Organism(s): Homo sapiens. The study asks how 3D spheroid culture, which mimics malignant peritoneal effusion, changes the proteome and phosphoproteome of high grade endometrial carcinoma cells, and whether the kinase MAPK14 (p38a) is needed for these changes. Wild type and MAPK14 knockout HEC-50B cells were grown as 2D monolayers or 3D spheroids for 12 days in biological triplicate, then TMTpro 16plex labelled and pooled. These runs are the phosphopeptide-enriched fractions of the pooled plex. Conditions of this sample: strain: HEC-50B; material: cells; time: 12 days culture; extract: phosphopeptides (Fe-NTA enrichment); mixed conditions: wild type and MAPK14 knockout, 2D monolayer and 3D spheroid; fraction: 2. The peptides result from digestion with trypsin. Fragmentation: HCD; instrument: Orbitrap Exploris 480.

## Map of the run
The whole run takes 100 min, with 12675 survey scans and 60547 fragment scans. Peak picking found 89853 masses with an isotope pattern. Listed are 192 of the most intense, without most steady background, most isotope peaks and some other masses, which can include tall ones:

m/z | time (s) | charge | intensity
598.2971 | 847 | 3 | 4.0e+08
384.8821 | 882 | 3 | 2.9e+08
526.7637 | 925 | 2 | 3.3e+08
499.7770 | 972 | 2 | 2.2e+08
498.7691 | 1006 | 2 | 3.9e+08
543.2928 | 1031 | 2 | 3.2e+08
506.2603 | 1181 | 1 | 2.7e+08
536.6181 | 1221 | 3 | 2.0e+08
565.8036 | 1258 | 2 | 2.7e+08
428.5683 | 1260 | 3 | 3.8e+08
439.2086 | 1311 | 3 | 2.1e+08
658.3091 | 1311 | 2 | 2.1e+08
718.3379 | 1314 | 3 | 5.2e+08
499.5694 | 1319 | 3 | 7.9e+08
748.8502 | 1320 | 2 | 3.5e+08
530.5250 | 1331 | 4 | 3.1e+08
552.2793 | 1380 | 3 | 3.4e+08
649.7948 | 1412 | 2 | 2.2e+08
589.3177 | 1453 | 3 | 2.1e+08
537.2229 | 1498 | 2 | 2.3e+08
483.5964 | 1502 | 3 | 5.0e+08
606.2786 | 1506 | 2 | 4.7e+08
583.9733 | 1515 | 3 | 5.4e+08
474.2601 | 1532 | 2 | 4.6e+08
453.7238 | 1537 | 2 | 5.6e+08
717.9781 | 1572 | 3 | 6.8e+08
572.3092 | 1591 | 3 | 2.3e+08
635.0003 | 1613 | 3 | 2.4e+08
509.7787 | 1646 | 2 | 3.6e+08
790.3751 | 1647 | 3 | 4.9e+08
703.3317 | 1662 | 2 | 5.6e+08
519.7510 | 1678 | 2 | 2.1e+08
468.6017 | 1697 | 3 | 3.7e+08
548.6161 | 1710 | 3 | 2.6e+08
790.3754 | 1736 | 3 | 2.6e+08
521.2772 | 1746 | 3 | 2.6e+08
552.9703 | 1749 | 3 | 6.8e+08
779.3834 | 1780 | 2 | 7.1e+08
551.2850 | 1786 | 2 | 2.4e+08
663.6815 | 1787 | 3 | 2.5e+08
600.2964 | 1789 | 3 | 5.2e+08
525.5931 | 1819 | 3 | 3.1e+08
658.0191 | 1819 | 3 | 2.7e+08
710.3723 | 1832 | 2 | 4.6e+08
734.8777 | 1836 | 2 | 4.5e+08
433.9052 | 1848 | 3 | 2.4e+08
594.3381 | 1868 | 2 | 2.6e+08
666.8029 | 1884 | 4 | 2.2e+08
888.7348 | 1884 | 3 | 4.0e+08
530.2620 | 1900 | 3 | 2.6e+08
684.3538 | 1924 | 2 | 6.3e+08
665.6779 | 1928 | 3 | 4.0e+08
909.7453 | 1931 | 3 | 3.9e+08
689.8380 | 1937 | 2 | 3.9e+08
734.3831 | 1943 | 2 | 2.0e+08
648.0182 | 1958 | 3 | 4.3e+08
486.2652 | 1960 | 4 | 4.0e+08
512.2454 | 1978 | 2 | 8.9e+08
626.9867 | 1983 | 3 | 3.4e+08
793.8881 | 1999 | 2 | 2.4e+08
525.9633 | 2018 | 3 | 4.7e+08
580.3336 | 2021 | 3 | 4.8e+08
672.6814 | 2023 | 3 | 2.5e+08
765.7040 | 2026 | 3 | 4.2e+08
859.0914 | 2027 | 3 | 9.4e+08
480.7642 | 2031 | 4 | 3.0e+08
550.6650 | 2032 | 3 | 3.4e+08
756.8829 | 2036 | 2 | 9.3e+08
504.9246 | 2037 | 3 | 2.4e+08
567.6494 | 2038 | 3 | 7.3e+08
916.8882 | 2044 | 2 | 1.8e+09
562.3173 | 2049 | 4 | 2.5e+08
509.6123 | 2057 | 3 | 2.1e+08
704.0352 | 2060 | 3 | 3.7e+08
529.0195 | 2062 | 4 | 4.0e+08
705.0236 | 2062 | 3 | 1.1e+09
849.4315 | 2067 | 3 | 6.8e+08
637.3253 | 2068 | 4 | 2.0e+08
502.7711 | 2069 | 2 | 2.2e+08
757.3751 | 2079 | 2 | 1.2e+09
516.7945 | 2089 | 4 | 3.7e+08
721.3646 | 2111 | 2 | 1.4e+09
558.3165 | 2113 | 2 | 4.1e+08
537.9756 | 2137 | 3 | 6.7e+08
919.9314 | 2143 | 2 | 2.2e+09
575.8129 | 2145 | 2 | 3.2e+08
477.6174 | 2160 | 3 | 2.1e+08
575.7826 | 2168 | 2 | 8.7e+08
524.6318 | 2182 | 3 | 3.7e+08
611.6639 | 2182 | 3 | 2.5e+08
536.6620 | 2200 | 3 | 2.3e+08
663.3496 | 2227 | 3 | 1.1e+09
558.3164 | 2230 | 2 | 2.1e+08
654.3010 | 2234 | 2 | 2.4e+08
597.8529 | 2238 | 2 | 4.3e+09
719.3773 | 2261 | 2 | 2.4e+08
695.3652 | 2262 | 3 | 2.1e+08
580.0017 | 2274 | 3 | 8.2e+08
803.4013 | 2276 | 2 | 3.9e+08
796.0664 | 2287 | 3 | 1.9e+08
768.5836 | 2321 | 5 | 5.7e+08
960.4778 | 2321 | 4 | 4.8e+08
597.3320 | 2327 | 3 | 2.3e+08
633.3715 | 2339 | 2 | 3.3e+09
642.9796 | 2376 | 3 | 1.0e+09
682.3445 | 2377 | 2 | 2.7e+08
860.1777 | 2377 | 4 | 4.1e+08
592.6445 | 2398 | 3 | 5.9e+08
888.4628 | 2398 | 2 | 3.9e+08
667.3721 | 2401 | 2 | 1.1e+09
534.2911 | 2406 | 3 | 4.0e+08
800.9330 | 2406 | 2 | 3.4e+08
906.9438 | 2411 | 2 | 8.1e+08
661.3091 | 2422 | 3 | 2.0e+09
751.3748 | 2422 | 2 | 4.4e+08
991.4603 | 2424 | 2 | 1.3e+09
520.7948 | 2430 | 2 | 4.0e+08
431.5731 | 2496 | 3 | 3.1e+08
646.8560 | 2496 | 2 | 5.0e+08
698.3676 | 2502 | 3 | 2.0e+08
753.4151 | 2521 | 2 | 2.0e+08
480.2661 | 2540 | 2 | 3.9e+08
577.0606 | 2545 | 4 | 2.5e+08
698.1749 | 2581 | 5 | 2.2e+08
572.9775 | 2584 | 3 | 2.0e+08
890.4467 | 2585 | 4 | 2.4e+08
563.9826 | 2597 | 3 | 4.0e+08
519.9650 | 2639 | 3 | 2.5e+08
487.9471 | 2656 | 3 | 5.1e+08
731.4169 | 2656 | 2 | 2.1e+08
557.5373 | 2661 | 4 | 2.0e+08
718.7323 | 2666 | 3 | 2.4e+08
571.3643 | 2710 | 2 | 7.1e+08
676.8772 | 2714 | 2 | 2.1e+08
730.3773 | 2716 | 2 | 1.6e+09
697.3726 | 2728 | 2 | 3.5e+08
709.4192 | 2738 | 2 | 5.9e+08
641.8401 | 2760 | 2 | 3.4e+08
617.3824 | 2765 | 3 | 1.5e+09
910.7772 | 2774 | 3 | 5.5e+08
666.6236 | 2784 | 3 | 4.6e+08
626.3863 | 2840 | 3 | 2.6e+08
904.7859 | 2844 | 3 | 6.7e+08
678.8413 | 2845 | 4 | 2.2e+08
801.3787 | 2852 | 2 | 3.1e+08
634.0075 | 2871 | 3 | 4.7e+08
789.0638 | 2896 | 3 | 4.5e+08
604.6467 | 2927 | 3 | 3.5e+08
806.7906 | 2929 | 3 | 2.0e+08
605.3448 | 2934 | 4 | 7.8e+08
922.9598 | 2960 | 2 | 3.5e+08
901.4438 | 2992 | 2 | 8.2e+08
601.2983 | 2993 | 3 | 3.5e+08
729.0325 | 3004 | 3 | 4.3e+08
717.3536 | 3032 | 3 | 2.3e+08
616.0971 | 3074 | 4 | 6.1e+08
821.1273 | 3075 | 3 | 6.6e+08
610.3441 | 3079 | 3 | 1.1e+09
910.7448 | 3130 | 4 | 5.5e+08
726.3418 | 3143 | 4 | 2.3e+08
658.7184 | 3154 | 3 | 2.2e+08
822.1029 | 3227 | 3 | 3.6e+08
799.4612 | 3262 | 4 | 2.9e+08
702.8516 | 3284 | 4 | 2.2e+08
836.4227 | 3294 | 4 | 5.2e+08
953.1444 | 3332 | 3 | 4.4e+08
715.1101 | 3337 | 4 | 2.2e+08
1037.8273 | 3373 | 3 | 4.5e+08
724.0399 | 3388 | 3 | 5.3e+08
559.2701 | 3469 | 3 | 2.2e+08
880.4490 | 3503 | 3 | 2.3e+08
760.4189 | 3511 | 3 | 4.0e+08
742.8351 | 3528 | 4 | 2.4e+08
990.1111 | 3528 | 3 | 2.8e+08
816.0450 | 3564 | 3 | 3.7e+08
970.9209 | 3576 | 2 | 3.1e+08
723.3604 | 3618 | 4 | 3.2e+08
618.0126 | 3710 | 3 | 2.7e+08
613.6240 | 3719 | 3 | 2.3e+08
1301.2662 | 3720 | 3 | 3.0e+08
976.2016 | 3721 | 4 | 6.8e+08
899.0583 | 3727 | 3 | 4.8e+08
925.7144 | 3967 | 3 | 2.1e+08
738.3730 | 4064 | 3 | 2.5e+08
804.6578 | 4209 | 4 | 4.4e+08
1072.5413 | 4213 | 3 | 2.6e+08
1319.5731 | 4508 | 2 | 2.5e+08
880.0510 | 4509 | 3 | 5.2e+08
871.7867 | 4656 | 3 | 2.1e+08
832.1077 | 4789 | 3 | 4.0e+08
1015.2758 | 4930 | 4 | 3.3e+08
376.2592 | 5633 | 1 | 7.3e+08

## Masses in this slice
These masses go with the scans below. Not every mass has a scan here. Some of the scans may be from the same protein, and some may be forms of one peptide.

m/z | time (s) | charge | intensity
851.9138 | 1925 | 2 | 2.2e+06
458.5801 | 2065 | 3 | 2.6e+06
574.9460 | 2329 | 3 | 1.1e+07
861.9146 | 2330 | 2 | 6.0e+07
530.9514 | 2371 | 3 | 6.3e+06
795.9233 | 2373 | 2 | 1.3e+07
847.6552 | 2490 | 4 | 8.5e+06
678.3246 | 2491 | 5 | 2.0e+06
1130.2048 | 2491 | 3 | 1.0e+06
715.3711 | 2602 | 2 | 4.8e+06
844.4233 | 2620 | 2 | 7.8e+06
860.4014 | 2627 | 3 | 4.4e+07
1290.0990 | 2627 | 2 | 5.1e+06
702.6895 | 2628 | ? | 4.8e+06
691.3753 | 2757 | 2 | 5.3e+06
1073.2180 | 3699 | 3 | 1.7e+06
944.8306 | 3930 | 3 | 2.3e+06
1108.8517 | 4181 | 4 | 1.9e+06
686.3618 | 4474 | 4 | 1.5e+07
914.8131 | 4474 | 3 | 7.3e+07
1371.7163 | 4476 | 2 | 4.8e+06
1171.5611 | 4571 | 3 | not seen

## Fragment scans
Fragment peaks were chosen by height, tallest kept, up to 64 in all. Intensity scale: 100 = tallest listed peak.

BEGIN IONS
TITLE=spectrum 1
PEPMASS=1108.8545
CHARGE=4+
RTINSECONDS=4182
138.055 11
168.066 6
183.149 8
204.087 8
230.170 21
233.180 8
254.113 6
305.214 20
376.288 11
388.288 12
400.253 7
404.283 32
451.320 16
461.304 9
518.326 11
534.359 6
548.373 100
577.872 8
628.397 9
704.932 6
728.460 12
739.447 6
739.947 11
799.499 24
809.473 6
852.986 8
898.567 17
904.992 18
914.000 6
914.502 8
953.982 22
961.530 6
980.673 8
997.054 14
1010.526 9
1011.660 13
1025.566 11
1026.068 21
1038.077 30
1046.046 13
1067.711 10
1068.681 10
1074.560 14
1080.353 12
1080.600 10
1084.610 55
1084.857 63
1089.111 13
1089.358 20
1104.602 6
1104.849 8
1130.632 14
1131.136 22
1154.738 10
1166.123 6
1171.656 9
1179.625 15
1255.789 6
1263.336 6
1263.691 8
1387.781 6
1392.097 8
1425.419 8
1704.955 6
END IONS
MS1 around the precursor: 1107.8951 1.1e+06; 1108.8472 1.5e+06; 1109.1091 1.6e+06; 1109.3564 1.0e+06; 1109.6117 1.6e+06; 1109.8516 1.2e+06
Top hit: [+304.2071]-VGGPLAVLGPSRS[+79.9663]SEDLAGPLPSSVSSSSTTSSK[+304.2071]PK[+304.2071]
Probability: 0.65
Alternatives: [+304.2071]-VGGPLAVLGPSRSS[+79.9663]EDLAGPLPSSVSSSSTTSSK[+304.2071]PK[+304.2071] 0.20; [+304.2071]-VGGPLAVLGPS[+79.9663]RSSEDLAGPLPSSVSSSSTTSSK[+304.2071]PK[+304.2071] 0.10
The site of the modification is ambiguous.
Source protein: SH2B adapter protein 1 (SH2B1, Q9NRF2)
Fragment assignments (best match):
451.320,y1
548.373,y2
980.673,y3
1067.711,y4
534.359,y4(2+)
1154.738,y5
577.872,y5(2+)
1255.789,y6
628.397,y6(2+)
809.473,y10(2+)
1704.955,y11
852.986,y11(2+)
1038.077,y15(2+)
1171.656,y18(2+)
404.283,b1
461.304,b2
518.326,b3
728.460,b5
799.499,b6
898.567,b7
1011.660,b8
1068.681,b9
704.932,b12(2+)
953.982,b16(2+)
1010.526,b17(2+)
1046.046,b18(2+)
1074.560,b19(2+)
1179.625,b21(2+)
739.447,b13-H3PO4(2+)
904.992,b16-H3PO4(2+)
961.530,b17-H3PO4(2+)
997.054,b18-H3PO4(2+)
1025.566,b19-H3PO4(2+)
1130.632,b21-H3PO4(2+)
376.288,a1
1104.602,parent-NH3(4+)
305.214,tag ion
1026.068,b19-H3PO4(2+)+i
1104.849,parent-NH3(4+)+i
1131.136,b21-H3PO4(2+)+i

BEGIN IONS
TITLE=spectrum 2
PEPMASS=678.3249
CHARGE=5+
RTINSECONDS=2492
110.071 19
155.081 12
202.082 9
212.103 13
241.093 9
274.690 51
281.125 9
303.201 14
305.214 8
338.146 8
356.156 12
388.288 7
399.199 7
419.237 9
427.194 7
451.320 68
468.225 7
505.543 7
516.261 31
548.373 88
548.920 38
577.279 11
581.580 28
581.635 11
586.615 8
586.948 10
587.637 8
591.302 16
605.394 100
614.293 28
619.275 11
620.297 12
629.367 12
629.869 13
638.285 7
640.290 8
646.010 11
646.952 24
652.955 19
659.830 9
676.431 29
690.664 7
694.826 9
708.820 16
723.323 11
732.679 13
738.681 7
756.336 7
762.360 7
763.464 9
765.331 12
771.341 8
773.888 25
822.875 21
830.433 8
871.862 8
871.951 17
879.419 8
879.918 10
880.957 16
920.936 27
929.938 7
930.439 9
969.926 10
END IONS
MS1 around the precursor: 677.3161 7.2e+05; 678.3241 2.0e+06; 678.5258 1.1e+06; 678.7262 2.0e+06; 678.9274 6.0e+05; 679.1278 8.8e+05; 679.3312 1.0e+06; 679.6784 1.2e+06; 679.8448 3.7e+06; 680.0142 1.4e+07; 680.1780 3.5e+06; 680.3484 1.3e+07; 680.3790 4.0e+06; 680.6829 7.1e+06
Top hit: [+304.2071]-SRS[+79.9663]HT[+79.9663]SEGAHLDITPNSGAAGNSAGPK[+304.2071]
Probability: 0.30
Alternatives: [+304.2071]-S[+79.9663]RS[+79.9663]HTSEGAHLDITPNSGAAGNSAGPK[+304.2071] 0.30; [+304.2071]-S[+79.9663]RSHT[+79.9663]SEGAHLDITPNSGAAGNSAGPK[+304.2071] 0.25; [+304.2071]-SRSHT[+79.9663]S[+79.9663]EGAHLDITPNSGAAGNSAGPK[+304.2071] 0.05
The site of the modification is ambiguous.
Source protein: Protein NDRG1 (NDRG1, Q92597)
Fragment assignments (best match):
451.320,y1
548.373,y2
274.690,y2(2+)
605.394,y3
303.201,y3(2+)
676.431,y4
763.464,y5
880.957,y16(2+)
505.543,b10(3+)
871.862,b12(2+)
581.580,b12(3+)
619.275,b13(3+)
652.955,b14(3+)
723.323,b16(3+)
771.341,b18(3+)
871.951,y16-H2O(2+)
468.225,b5-H3PO4(2+)
640.290,b9-H3PO4(2+)
708.820,b10-H3PO4(2+)
822.875,b12-H3PO4(2+)
879.419,b13-H3PO4(2+)
929.938,b14-H3PO4(2+)
969.926,b14-H2O(2+)
155.081,int. GP
202.082,int. NS
212.103,int. PN
356.156,int. PNSG
427.194,int. PNSGA
110.071,imm H
305.214,tag ion
879.918,b13-H3PO4(2+)+i
930.439,b14-H3PO4(2+)+i

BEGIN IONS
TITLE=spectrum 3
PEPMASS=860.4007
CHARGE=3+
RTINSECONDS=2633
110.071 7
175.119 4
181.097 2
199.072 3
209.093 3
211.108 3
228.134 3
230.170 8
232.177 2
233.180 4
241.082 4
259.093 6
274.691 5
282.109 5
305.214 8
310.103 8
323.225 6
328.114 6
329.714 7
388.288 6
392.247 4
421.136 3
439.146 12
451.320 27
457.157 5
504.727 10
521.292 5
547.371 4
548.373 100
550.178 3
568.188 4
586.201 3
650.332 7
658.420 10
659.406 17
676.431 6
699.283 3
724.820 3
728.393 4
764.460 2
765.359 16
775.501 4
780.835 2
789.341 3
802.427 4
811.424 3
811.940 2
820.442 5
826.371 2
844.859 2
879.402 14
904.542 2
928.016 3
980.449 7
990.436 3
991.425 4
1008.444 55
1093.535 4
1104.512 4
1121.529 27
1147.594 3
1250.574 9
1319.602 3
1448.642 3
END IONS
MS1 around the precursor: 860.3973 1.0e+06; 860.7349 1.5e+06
Top hit: [+304.2071]-SEEDNEIES[+79.9663]EEEVQPK[+304.2071]
Probability: 0.99
Alternatives: none
Source protein: DNA mismatch repair protein Msh6 (MSH6, P52701)
Fragment assignments:
451.320,y1
548.373,y2
274.691,y2(2+)
676.431,y3
775.501,y4
904.542,y5
392.247,b1
521.292,b2
650.332,b3
765.359,b4
879.402,b5
1008.444,b6
1121.529,b7
1250.574,b8
658.420,y3-H2O
659.406,y3-NH3
990.436,b6-H2O
991.425,b6-NH3
1319.602,b9-H3PO4
1448.642,b10-H3PO4
980.449,a6
1093.535,a7
228.134,int. VQ
241.082,int. EE-H2O
259.093,int. EE
305.214,tag ion

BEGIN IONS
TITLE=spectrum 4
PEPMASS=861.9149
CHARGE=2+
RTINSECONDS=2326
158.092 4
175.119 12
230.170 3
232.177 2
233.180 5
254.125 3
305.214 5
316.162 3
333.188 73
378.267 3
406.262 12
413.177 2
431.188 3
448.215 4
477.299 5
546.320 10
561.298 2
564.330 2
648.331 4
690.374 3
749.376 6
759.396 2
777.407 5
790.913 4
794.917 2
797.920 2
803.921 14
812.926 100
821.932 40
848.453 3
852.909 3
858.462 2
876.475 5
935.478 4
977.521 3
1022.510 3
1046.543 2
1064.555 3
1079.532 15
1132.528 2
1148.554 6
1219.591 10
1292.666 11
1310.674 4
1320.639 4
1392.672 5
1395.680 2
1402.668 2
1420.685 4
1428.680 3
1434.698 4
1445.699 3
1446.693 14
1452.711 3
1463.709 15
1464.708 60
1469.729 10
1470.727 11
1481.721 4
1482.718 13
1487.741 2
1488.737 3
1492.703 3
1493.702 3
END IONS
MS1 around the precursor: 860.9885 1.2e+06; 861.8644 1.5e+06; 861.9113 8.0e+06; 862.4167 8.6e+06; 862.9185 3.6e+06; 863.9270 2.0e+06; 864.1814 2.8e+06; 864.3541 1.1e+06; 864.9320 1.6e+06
Top hit: [+304.2071]-TAS[+79.9663]GSSVTSLDGTR
Probability: 0.98
Alternatives: none
Source protein: Protein NDRG1 (NDRG1, Q92597)
Fragment assignments:
175.119,y1
333.188,y3
448.215,y4
561.298,y5
648.331,y6
749.376,y7
848.453,y8
935.478,y9
1022.510,y10
1079.532,y11
406.262,b1
477.299,b2
158.092,y1-NH3
316.162,y3-NH3
431.188,y4-NH3
1148.554,y12-H3PO4
1219.591,y13-H3PO4
546.320,b3-H3PO4
690.374,b5-H3PO4
777.407,b6-H3PO4
876.475,b7-H3PO4
977.521,b8-H3PO4
1064.555,b9-H3PO4
1292.666,b11-H3PO4
378.267,a1
812.926,parent-H3PO4(2+)
852.909,parent-H2O(2+)
305.214,tag ion

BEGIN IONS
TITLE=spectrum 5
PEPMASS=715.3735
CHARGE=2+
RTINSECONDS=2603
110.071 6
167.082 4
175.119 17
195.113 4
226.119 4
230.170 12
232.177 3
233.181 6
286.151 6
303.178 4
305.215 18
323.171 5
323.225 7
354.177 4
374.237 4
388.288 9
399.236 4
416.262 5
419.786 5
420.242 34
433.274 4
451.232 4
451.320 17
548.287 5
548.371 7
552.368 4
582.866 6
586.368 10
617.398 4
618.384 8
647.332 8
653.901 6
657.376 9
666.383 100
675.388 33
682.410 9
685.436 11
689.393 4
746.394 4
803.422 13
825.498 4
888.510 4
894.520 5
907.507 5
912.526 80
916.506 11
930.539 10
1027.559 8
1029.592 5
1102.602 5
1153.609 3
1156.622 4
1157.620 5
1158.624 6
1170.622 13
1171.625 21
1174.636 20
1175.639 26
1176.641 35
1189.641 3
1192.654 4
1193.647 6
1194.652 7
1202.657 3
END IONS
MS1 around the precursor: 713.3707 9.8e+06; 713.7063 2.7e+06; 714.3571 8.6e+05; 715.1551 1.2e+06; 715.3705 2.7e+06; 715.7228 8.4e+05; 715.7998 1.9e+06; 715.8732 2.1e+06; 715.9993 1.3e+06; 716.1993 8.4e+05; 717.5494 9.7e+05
Top hit: [+304.2071]-DSLS[+79.9663]QVLQR
Probability: 0.95
Alternatives: none
Source protein: Biogenesis of lysosome-related organelles complex 1 subunit 5 (BLOC1S5, Q8TDH9)
Fragment assignments:
175.119,y1
303.178,y2
416.262,y3
420.242,b1
286.151,y2-NH3
399.236,y3-NH3
825.498,y7-H3PO4
912.526,y8-H3PO4
916.506,b6-H3PO4
1029.592,b7-H3PO4
666.383,parent-H3PO4(2+)
305.215,tag ion

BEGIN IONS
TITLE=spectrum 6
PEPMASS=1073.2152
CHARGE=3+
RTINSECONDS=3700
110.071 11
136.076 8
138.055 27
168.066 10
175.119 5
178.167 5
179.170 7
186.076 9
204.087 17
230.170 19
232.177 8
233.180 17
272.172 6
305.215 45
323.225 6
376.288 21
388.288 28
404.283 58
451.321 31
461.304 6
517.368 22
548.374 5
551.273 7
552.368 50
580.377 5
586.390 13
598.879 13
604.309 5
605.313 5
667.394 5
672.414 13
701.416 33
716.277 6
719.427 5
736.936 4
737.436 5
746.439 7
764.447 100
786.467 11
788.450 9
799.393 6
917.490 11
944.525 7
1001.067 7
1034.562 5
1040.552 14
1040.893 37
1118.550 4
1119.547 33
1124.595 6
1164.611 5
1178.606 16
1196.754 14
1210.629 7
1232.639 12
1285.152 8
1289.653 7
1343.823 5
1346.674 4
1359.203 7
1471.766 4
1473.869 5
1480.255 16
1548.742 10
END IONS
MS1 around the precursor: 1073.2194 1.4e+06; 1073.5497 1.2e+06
Top hit: [+304.2071]-VIS[+79.9663]DSESDIGGSDVEFK[+304.2071]PDTK[+304.2071]
Probability: 0.65
Alternatives: [+304.2071]-VISDS[+79.9663]ESDIGGSDVEFK[+304.2071]PDTK[+304.2071] 0.30
The site of the modification is ambiguous.
Source protein: DNA mismatch repair protein Msh6 (MSH6, P52701)
Fragment assignments (best match):
451.321,y1
552.368,y2
667.394,y3
764.447,y4
1196.754,y5
598.879,y5(2+)
1343.823,y6
672.414,y6(2+)
736.936,y7(2+)
786.467,y8(2+)
944.525,y12(2+)
1001.067,y13(2+)
404.283,b1
517.368,b2
799.393,b4
746.439,y4-H2O
586.390,b3-H3PO4
701.416,b4-H3PO4
788.450,b5-H3PO4
917.490,b6-H3PO4
1119.547,b8-H3PO4
1232.639,b9-H3PO4
1289.653,b10-H3PO4
1346.674,b11-H3PO4
1548.742,b13-H3PO4
1178.606,b17-H3PO4(2+)
376.288,a1
1040.552,parent-H3PO4(3+)
580.377,int. FK[+304.2071]
305.215,tag ion
737.436,y7(2+)+i
1040.893,parent-H3PO4(3+)+i

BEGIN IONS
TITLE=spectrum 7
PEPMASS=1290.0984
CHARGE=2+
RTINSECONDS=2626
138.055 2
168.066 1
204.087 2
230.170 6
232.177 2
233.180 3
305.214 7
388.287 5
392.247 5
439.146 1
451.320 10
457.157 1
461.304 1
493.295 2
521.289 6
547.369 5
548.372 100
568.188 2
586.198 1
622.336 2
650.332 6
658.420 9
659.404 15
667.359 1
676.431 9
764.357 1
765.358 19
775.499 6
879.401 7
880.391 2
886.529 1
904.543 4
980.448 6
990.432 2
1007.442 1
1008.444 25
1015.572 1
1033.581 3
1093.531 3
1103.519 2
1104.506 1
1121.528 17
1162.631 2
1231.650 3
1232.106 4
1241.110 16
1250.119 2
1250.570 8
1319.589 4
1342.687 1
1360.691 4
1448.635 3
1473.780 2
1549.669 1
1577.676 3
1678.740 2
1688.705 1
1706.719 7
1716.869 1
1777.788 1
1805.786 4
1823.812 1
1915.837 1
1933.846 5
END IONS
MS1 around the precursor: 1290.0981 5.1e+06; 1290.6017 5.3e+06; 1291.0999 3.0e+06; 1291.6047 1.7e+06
The same neutral mass as scan 3, in a different charge state and at about the same time. Shared peaks include that scan's b6, b7, b8, y1, y2, y3, y4 and y5.
Top hit: [+304.2071]-SEEDNEIES[+79.9663]EEEVQPK[+304.2071]
Probability: 0.99
Alternatives: none
Source protein: DNA mismatch repair protein Msh6 (MSH6, P52701)
Fragment assignments:
451.320,y1
548.372,y2
676.431,y3
775.499,y4
904.543,y5
1033.581,y6
1162.631,y7
392.247,b1
521.289,b2
650.332,b3
765.358,b4
879.401,b5
1008.444,b6
1121.528,b7
1250.570,b8
658.420,y3-H2O
659.404,y3-NH3
886.529,y5-H2O
1015.572,y6-H2O
1231.650,y8-H3PO4
1360.691,y9-H3PO4
1473.780,y10-H3PO4
1716.869,y12-H3PO4
990.432,b6-H2O
1103.519,b7-H2O
1104.506,b7-NH3
1319.589,b9-H3PO4
1448.635,b10-H3PO4
1577.676,b11-H3PO4
1706.719,b12-H3PO4
1805.786,b13-H3PO4
1933.846,b14-H3PO4
493.295,a2
622.336,a3
980.448,a6
1093.531,a7
1241.110,parent-H3PO4(2+)
305.214,tag ion

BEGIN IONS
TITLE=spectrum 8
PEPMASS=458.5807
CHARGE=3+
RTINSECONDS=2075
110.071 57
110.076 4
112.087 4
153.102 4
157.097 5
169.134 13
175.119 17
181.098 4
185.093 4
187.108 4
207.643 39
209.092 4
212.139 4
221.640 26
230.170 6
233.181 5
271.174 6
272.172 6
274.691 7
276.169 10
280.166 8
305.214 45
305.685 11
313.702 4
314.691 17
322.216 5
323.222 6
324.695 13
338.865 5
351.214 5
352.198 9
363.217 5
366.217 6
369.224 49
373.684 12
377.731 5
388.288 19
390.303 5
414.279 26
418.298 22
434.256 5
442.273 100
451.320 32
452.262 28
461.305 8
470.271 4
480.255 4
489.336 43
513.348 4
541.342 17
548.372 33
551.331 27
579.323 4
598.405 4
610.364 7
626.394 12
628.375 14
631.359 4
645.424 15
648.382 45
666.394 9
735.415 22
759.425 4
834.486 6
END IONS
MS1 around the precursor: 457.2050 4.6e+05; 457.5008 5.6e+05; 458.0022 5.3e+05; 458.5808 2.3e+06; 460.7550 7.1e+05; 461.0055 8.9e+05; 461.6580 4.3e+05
Top hit: [+304.2071]-HVSPVT[+79.9663]PPR
Probability: 0.99
Alternatives: none
Source protein: Disintegrin and metalloproteinase domain-containing protein 9 (ADAM9, Q13443)
Fragment assignments:
175.119,y1
272.172,y2
369.224,y3
373.684,y6(2+)
442.273,b1
221.640,b1(2+)
541.342,b2
271.174,b2(2+)
628.375,b3
314.691,b3(2+)
363.217,b4(2+)
351.214,y3-H2O
352.198,y3-NH3
452.262,y4-H3PO4
551.331,y5-H3PO4
276.169,y5-H3PO4(2+)
648.382,y6-H3PO4
324.695,y6-H3PO4(2+)
735.415,y7-H3PO4
834.486,y8-H3PO4
610.364,b3-H2O
305.685,b3-H2O(2+)
414.279,a1
513.348,a2
157.097,int. SP-CO
185.093,int. SP
187.108,int. VS
110.071,imm H
112.087,imm R-NH3
305.214,tag ion

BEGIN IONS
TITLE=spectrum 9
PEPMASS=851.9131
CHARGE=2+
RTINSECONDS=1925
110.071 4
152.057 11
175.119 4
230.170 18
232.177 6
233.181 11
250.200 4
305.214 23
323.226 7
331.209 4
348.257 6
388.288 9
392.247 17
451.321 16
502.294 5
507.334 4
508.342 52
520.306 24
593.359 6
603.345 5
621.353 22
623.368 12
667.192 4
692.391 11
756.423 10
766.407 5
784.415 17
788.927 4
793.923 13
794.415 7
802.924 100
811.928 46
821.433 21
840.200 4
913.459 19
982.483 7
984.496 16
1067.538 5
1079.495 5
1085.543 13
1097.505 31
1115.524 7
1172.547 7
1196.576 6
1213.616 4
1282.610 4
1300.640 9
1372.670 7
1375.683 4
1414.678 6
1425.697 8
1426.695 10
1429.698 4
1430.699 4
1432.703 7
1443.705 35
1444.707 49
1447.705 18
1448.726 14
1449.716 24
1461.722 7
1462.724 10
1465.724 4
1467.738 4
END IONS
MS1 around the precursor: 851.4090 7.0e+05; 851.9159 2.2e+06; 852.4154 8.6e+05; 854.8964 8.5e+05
Top hit: [+304.2071]-SQTYES[+79.9663]DGK[+304.2071]
Probability: 0.99
Alternatives: none
Source protein: Disintegrin and metalloproteinase domain-containing protein 9 (ADAM9, Q13443)
Fragment assignments:
451.321,y1
508.342,y2
623.368,y3
392.247,b1
520.306,b2
621.353,b3
784.415,b4
913.459,b5
692.391,y4-H3PO4
821.433,y5-H3PO4
984.496,y6-H3PO4
1085.543,y7-H3PO4
502.294,b2-H2O
603.345,b3-H2O
766.407,b4-H2O
982.483,b6-H3PO4
1097.505,b7-H3PO4
593.359,a3
756.423,a4
802.924,parent-H3PO4(2+)
305.214,tag ion

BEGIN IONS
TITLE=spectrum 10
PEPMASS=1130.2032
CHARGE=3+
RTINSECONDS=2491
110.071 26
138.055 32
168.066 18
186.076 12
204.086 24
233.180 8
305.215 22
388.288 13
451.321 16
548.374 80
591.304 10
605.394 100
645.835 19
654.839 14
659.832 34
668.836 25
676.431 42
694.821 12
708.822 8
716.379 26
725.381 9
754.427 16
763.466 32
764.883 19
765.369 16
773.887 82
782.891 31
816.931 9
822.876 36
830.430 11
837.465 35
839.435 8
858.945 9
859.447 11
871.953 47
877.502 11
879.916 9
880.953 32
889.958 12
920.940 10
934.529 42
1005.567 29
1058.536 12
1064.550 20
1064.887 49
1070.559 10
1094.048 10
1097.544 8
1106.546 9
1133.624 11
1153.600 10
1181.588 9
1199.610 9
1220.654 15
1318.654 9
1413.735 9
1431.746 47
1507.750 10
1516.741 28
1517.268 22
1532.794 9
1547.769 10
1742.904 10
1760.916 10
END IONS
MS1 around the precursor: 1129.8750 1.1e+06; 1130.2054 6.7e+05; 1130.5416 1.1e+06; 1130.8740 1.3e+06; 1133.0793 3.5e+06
Top hit: [+304.2071]-S[+79.9663]RSHTSEGAHLDIT[+79.9663]PNSGAAGNSAGPK[+304.2071] selected as M+1
Probability: 0.45
Alternatives: [+304.2071]-SRS[+79.9663]HTSEGAHLDIT[+79.9663]PNSGAAGNSAGPK[+304.2071] selected as M+1 0.20; [+304.2071]-SRSHTS[+79.9663]EGAHLDIT[+79.9663]PNSGAAGNSAGPK[+304.2071] selected as M+1 0.15; [+304.2071]-SRSHT[+79.9663]SEGAHLDIT[+79.9663]PNSGAAGNSAGPK[+304.2071] selected as M+1 0.10
The site of the modification is ambiguous.
Source protein: Protein NDRG1 (NDRG1, Q92597)
Fragment assignments (best match):
451.321,y1
548.374,y2
605.394,y3
676.431,y4
763.466,y5
877.502,y6
934.529,y7
1005.567,y8
1133.624,y10
1220.654,y11
1431.746,y13
716.379,y13(2+)
920.940,y16(2+)
1413.735,y13-H2O
1742.904,y16-H3PO4
871.953,y16-H3PO4(2+)
754.427,b4-H3PO4
1199.610,b9-H3PO4
668.836,b10-H3PO4(2+)
708.822,b10-H2O(2+)
725.381,b11-H3PO4(2+)
765.369,b11-H2O(2+)
782.891,b12-H3PO4(2+)
822.876,b12-H2O(2+)
839.435,b13-H3PO4(2+)
879.916,b13-NH3(2+)
110.071,imm H
305.215,tag ion

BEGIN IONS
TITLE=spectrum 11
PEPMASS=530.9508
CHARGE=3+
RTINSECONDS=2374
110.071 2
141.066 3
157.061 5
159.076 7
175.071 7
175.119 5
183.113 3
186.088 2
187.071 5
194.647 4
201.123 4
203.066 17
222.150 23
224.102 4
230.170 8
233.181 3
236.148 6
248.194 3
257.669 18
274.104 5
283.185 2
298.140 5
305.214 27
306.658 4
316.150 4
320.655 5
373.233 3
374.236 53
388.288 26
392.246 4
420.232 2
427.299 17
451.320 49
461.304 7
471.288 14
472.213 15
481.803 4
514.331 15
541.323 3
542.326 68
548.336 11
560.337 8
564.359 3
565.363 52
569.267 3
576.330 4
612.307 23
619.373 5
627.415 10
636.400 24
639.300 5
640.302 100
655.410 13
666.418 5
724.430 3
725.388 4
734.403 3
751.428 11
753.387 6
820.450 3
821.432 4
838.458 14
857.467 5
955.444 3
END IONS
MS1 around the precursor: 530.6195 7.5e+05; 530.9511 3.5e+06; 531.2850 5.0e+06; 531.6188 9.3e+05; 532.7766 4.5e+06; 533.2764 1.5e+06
Top hit: [+304.2071]-S[+79.9663]PALSDANK[+304.2071]
Probability: 0.99
Alternatives: none
Source protein: DNA mismatch repair protein Msh6 (MSH6, P52701)
Fragment assignments:
451.320,y1
565.363,y2
283.185,y2(2+)
636.400,y3
751.428,y4
838.458,y5
472.213,b1
569.267,b2
640.302,b3
753.387,b4
955.444,b6
548.336,y2-NH3
619.373,y3-NH3
734.403,y4-NH3
820.450,y5-H2O
821.432,y5-NH3
471.288,b2-H3PO4
542.326,b3-H3PO4
655.410,b4-H3PO4
857.467,b6-H3PO4
612.307,a3
725.388,a4
159.076,int. DA-CO
175.071,int. SD-CO
183.113,int. LS-H2O
186.088,int. AN
187.071,int. DA
201.123,int. LS
203.066,int. SD
274.104,int. SDA
298.140,int. LSD-H2O
316.150,int. LSD
305.214,tag ion

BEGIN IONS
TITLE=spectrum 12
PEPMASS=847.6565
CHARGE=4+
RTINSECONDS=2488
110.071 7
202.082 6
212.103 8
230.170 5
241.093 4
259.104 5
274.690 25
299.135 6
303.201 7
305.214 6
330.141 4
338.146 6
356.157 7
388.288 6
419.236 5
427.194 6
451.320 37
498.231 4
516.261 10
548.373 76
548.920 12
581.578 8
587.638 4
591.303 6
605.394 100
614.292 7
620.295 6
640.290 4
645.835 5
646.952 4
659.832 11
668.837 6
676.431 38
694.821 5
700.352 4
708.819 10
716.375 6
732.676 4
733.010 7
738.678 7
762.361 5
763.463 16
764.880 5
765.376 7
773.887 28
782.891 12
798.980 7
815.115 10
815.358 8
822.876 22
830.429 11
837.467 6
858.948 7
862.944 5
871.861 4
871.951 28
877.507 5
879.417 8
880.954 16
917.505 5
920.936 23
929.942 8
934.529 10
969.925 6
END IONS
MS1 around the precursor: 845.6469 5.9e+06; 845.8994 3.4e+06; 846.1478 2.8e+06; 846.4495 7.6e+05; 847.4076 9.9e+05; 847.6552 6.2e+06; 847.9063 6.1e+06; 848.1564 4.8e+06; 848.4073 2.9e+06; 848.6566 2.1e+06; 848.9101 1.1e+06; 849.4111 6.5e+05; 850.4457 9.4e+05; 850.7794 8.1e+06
Top hit: [+304.2071]-SRSHT[+79.9663]S[+79.9663]EGAHLDITPNSGAAGNSAGPK[+304.2071]
Probability: 0.20
Alternatives: [+304.2071]-S[+79.9663]RSHTS[+79.9663]EGAHLDITPNSGAAGNSAGPK[+304.2071] 0.20; [+304.2071]-SRS[+79.9663]HTS[+79.9663]EGAHLDITPNSGAAGNSAGPK[+304.2071] 0.20; [+304.2071]-S[+79.9663]RSHT[+79.9663]SEGAHLDITPNSGAAGNSAGPK[+304.2071] 0.15
The site of the modification is ambiguous.
Source protein: Protein NDRG1 (NDRG1, Q92597), if the peptide is right
Fragment assignments (best match):
451.320,y1
548.373,y2
274.690,y2(2+)
605.394,y3
303.201,y3(2+)
676.431,y4
763.463,y5
877.507,y6
934.529,y7
716.375,y13(2+)
880.954,y16(2+)
871.861,b12(2+)
581.578,b12(3+)
917.505,y7-NH3
871.951,y16-H2O(2+)
640.290,b9-H3PO4(2+)
708.819,b10-H3PO4(2+)
822.876,b12-H3PO4(2+)
879.417,b13-H3PO4(2+)
929.942,b14-H3PO4(2+)
969.925,b14-H2O(2+)
202.082,int. NS
212.103,int. PN
241.093,int. NSG-H2O
259.104,int. NSG
299.135,int. PNS
330.141,int. NSGA
356.157,int. PNSG
427.194,int. PNSGA
498.231,int. PNSGAA
110.071,imm H
305.214,tag ion

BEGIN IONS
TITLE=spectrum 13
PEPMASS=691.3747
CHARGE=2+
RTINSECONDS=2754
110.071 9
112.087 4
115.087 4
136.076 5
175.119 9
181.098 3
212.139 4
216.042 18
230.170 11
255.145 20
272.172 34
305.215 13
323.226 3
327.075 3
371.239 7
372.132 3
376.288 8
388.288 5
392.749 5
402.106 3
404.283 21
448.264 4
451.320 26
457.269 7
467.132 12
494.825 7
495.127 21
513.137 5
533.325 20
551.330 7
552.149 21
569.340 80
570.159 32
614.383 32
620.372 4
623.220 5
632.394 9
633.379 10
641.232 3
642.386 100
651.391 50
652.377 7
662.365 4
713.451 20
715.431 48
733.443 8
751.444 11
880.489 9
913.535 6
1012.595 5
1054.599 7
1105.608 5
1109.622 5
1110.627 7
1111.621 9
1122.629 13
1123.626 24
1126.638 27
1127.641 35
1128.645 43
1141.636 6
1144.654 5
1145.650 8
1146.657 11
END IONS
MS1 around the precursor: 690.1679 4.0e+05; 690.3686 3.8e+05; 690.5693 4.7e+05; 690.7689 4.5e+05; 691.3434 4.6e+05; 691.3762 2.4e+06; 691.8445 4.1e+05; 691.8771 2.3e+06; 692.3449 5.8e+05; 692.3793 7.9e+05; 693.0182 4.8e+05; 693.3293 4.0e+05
Top hit: [+304.2071]-VEVT[+79.9663]PTVPR
Probability: 0.98
Alternatives: none
Source protein: Hyccin 2 (HYCC2, Q8IXS8)
Fragment assignments:
175.119,y1
272.172,y2
371.239,y3
569.340,y5
404.283,b1
533.325,b2
632.394,b3
255.145,y2-NH3
551.330,y5-H2O
652.377,y6-H3PO4
751.444,y7-H3PO4
880.489,y8-H3PO4
614.383,b3-H2O
715.431,b4-H3PO4
913.535,b6-H3PO4
1012.595,b7-H3PO4
376.288,a1
642.386,parent-H3PO4(2+)
112.087,imm R-NH3
305.215,tag ion

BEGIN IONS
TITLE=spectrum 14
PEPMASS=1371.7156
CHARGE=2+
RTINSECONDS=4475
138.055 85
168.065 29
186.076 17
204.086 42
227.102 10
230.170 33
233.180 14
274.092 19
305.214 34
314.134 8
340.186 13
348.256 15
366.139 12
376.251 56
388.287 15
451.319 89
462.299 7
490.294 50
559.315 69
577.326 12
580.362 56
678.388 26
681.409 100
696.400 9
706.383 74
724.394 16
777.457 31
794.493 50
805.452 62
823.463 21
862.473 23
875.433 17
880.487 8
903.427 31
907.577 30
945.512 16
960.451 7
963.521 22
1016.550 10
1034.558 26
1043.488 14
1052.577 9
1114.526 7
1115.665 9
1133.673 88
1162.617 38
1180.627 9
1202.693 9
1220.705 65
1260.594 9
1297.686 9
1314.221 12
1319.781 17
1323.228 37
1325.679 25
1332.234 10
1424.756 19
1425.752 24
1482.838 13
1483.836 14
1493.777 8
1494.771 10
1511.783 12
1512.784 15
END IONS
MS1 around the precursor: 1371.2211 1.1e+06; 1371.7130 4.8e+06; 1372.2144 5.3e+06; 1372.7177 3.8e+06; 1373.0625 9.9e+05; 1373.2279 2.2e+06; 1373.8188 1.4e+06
Top hit: [+304.2071]-ANS[+79.9663]FVGTAQYVSPELLTEK[+304.2071]
Probability: 0.99
Alternatives: none
Source protein: 3-phosphoinositide-dependent protein kinase 1 (PDPK1, O15530) (or a close relative)
Fragment assignments:
451.319,y1
580.362,y2
681.409,y3
794.493,y4
907.577,y5
1133.673,y7
1220.705,y8
1319.781,y9
1482.838,y10
376.251,b1
490.294,b2
903.427,b5
960.451,b6
1260.594,b9
1115.665,y7-H2O
1202.693,y8-H2O
559.315,b3-H3PO4
706.383,b4-H3PO4
805.452,b5-H3PO4
862.473,b6-H3PO4
963.521,b7-H3PO4
1043.488,b7-H2O
1034.558,b8-H3PO4
1114.526,b8-H2O
1162.617,b9-H3PO4
1325.679,b10-H3PO4
1424.756,b11-H3PO4
1511.783,b12-H3PO4
348.256,a1
462.299,a2
875.433,a5
227.102,int. PE
314.134,int. SPE
340.186,int. PEL
305.214,tag ion
1425.752,b11-H3PO4+i
1483.836,y10+i
1512.784,b12-H3PO4+i

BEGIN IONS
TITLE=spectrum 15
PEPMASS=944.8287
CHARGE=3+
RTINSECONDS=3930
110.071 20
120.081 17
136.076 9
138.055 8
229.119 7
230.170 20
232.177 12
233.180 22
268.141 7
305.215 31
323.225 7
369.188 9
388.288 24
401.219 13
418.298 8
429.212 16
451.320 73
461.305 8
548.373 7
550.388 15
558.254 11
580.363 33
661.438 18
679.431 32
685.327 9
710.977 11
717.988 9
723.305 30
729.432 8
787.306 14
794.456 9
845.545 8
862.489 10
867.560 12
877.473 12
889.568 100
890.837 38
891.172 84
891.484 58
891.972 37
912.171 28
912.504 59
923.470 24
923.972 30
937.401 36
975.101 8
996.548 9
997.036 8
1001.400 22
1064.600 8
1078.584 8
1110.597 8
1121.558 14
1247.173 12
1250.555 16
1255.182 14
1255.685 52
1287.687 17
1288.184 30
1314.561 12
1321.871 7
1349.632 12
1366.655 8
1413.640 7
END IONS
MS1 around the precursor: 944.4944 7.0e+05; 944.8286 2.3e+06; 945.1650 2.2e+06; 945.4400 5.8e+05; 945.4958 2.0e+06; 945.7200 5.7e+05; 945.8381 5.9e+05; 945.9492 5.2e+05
Top hit: [+42.0106]-S[+79.9663]REM[+15.9949]QDVDLAEVK[+304.2071]PLVEK[+304.2071]
Probability: 0.99
Alternatives: none
Source protein: Protein NDRG1 (NDRG1, Q92597)
Fragment assignments:
451.320,y1
580.363,y2
679.431,y3
889.568,y5
1321.871,y6
661.438,y6(2+)
710.977,y7(2+)
867.560,y10(2+)
268.141,b2-H3PO4
787.306,b6-H3PO4
1001.400,b8-H3PO4
1314.561,b11-H3PO4
1413.640,b12-H3PO4
923.470,b13-H3PO4(2+)
912.171,parent-H3PO4(3+)
305.215,tag ion
912.504,parent-H3PO4(3+)+i
923.972,b13-H3PO4(2+)+i

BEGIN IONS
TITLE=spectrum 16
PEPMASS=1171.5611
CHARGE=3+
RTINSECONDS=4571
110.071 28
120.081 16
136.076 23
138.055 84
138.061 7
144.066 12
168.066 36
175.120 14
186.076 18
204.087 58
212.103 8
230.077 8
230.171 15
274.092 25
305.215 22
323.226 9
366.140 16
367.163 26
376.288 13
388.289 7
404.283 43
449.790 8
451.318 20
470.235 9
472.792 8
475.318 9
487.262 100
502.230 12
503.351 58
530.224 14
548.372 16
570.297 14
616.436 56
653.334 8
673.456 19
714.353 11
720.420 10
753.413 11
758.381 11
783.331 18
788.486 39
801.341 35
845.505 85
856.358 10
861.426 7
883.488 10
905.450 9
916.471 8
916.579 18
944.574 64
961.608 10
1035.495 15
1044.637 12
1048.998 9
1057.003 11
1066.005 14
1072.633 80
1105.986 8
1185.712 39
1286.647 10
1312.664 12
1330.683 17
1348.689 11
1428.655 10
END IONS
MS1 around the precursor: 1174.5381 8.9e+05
Top hit: unknown

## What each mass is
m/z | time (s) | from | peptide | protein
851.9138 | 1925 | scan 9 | [+304.2071]-SQTYES[+79.9663]DGK[+304.2071] | ADAM9
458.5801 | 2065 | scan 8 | [+304.2071]-HVSPVT[+79.9663]PPR | ADAM9
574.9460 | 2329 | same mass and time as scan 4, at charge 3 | [+304.2071]-TAS[+79.9663]GSSVTSLDGTR | NDRG1
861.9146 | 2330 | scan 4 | [+304.2071]-TAS[+79.9663]GSSVTSLDGTR | NDRG1
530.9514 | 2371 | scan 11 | [+304.2071]-S[+79.9663]PALSDANK[+304.2071] | MSH6
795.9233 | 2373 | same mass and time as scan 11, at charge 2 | [+304.2071]-S[+79.9663]PALSDANK[+304.2071] | MSH6
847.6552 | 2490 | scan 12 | [+304.2071]-SRSHT[+79.9663]S[+79.9663]EGAHLDITPNSGAAGNSAGPK[+304.2071] (only a guess) | NDRG1, if the peptide is right
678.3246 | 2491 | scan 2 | [+304.2071]-SRS[+79.9663]HT[+79.9663]SEGAHLDITPNSGAAGNSAGPK[+304.2071] (site uncertain) | NDRG1
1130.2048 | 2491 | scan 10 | [+304.2071]-S[+79.9663]RSHTSEGAHLDIT[+79.9663]PNSGAAGNSAGPK[+304.2071] selected as M+1 (site uncertain) | NDRG1
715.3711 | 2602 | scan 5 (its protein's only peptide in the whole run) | [+304.2071]-DSLS[+79.9663]QVLQR | BLOC1S5 (rests on one peptide)
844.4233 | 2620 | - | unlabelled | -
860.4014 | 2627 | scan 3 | [+304.2071]-SEEDNEIES[+79.9663]EEEVQPK[+304.2071] | MSH6
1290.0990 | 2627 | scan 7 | [+304.2071]-SEEDNEIES[+79.9663]EEEVQPK[+304.2071] | MSH6
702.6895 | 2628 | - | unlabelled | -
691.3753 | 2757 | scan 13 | [+304.2071]-VEVT[+79.9663]PTVPR | HYCC2
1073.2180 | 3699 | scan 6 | [+304.2071]-VIS[+79.9663]DSESDIGGSDVEFK[+304.2071]PDTK[+304.2071] (site uncertain) | MSH6
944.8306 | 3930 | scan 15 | [+42.0106]-S[+79.9663]REM[+15.9949]QDVDLAEVK[+304.2071]PLVEK[+304.2071] | NDRG1
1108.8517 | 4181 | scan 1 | [+304.2071]-VGGPLAVLGPSRS[+79.9663]SEDLAGPLPSSVSSSSTTSSK[+304.2071]PK[+304.2071] (site uncertain) | SH2B1
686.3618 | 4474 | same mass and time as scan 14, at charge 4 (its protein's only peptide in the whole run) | [+304.2071]-ANS[+79.9663]FVGTAQYVSPELLTEK[+304.2071] | PDPK1 (or a close relative) (rests on one peptide)
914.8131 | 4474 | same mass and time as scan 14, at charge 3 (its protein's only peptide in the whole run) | [+304.2071]-ANS[+79.9663]FVGTAQYVSPELLTEK[+304.2071] | PDPK1 (or a close relative) (rests on one peptide)
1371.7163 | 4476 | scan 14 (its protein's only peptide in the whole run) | [+304.2071]-ANS[+79.9663]FVGTAQYVSPELLTEK[+304.2071] | PDPK1 (or a close relative) (rests on one peptide)
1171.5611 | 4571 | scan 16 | unlabelled | -

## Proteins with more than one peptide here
- Scans 2, 4, 10 and 15: 3 peptides of Protein NDRG1 (NDRG1, Q92597). These scans cover residues 2-19, 328-341 and 362-388 of its 394 residues. Scan 12 may belong here too.
- Scans 3, 6, 7 and 11: 3 peptides of DNA mismatch repair protein Msh6 (MSH6, P52701). These scans cover residues 14-22, 219-234 and 250-270 of its 1360 residues.
- Scans 8 and 9: 2 peptides of Disintegrin and metalloproteinase domain-containing protein 9 (ADAM9, Q13443). These scans cover residues 733-741 and 756-764 of its 819 residues.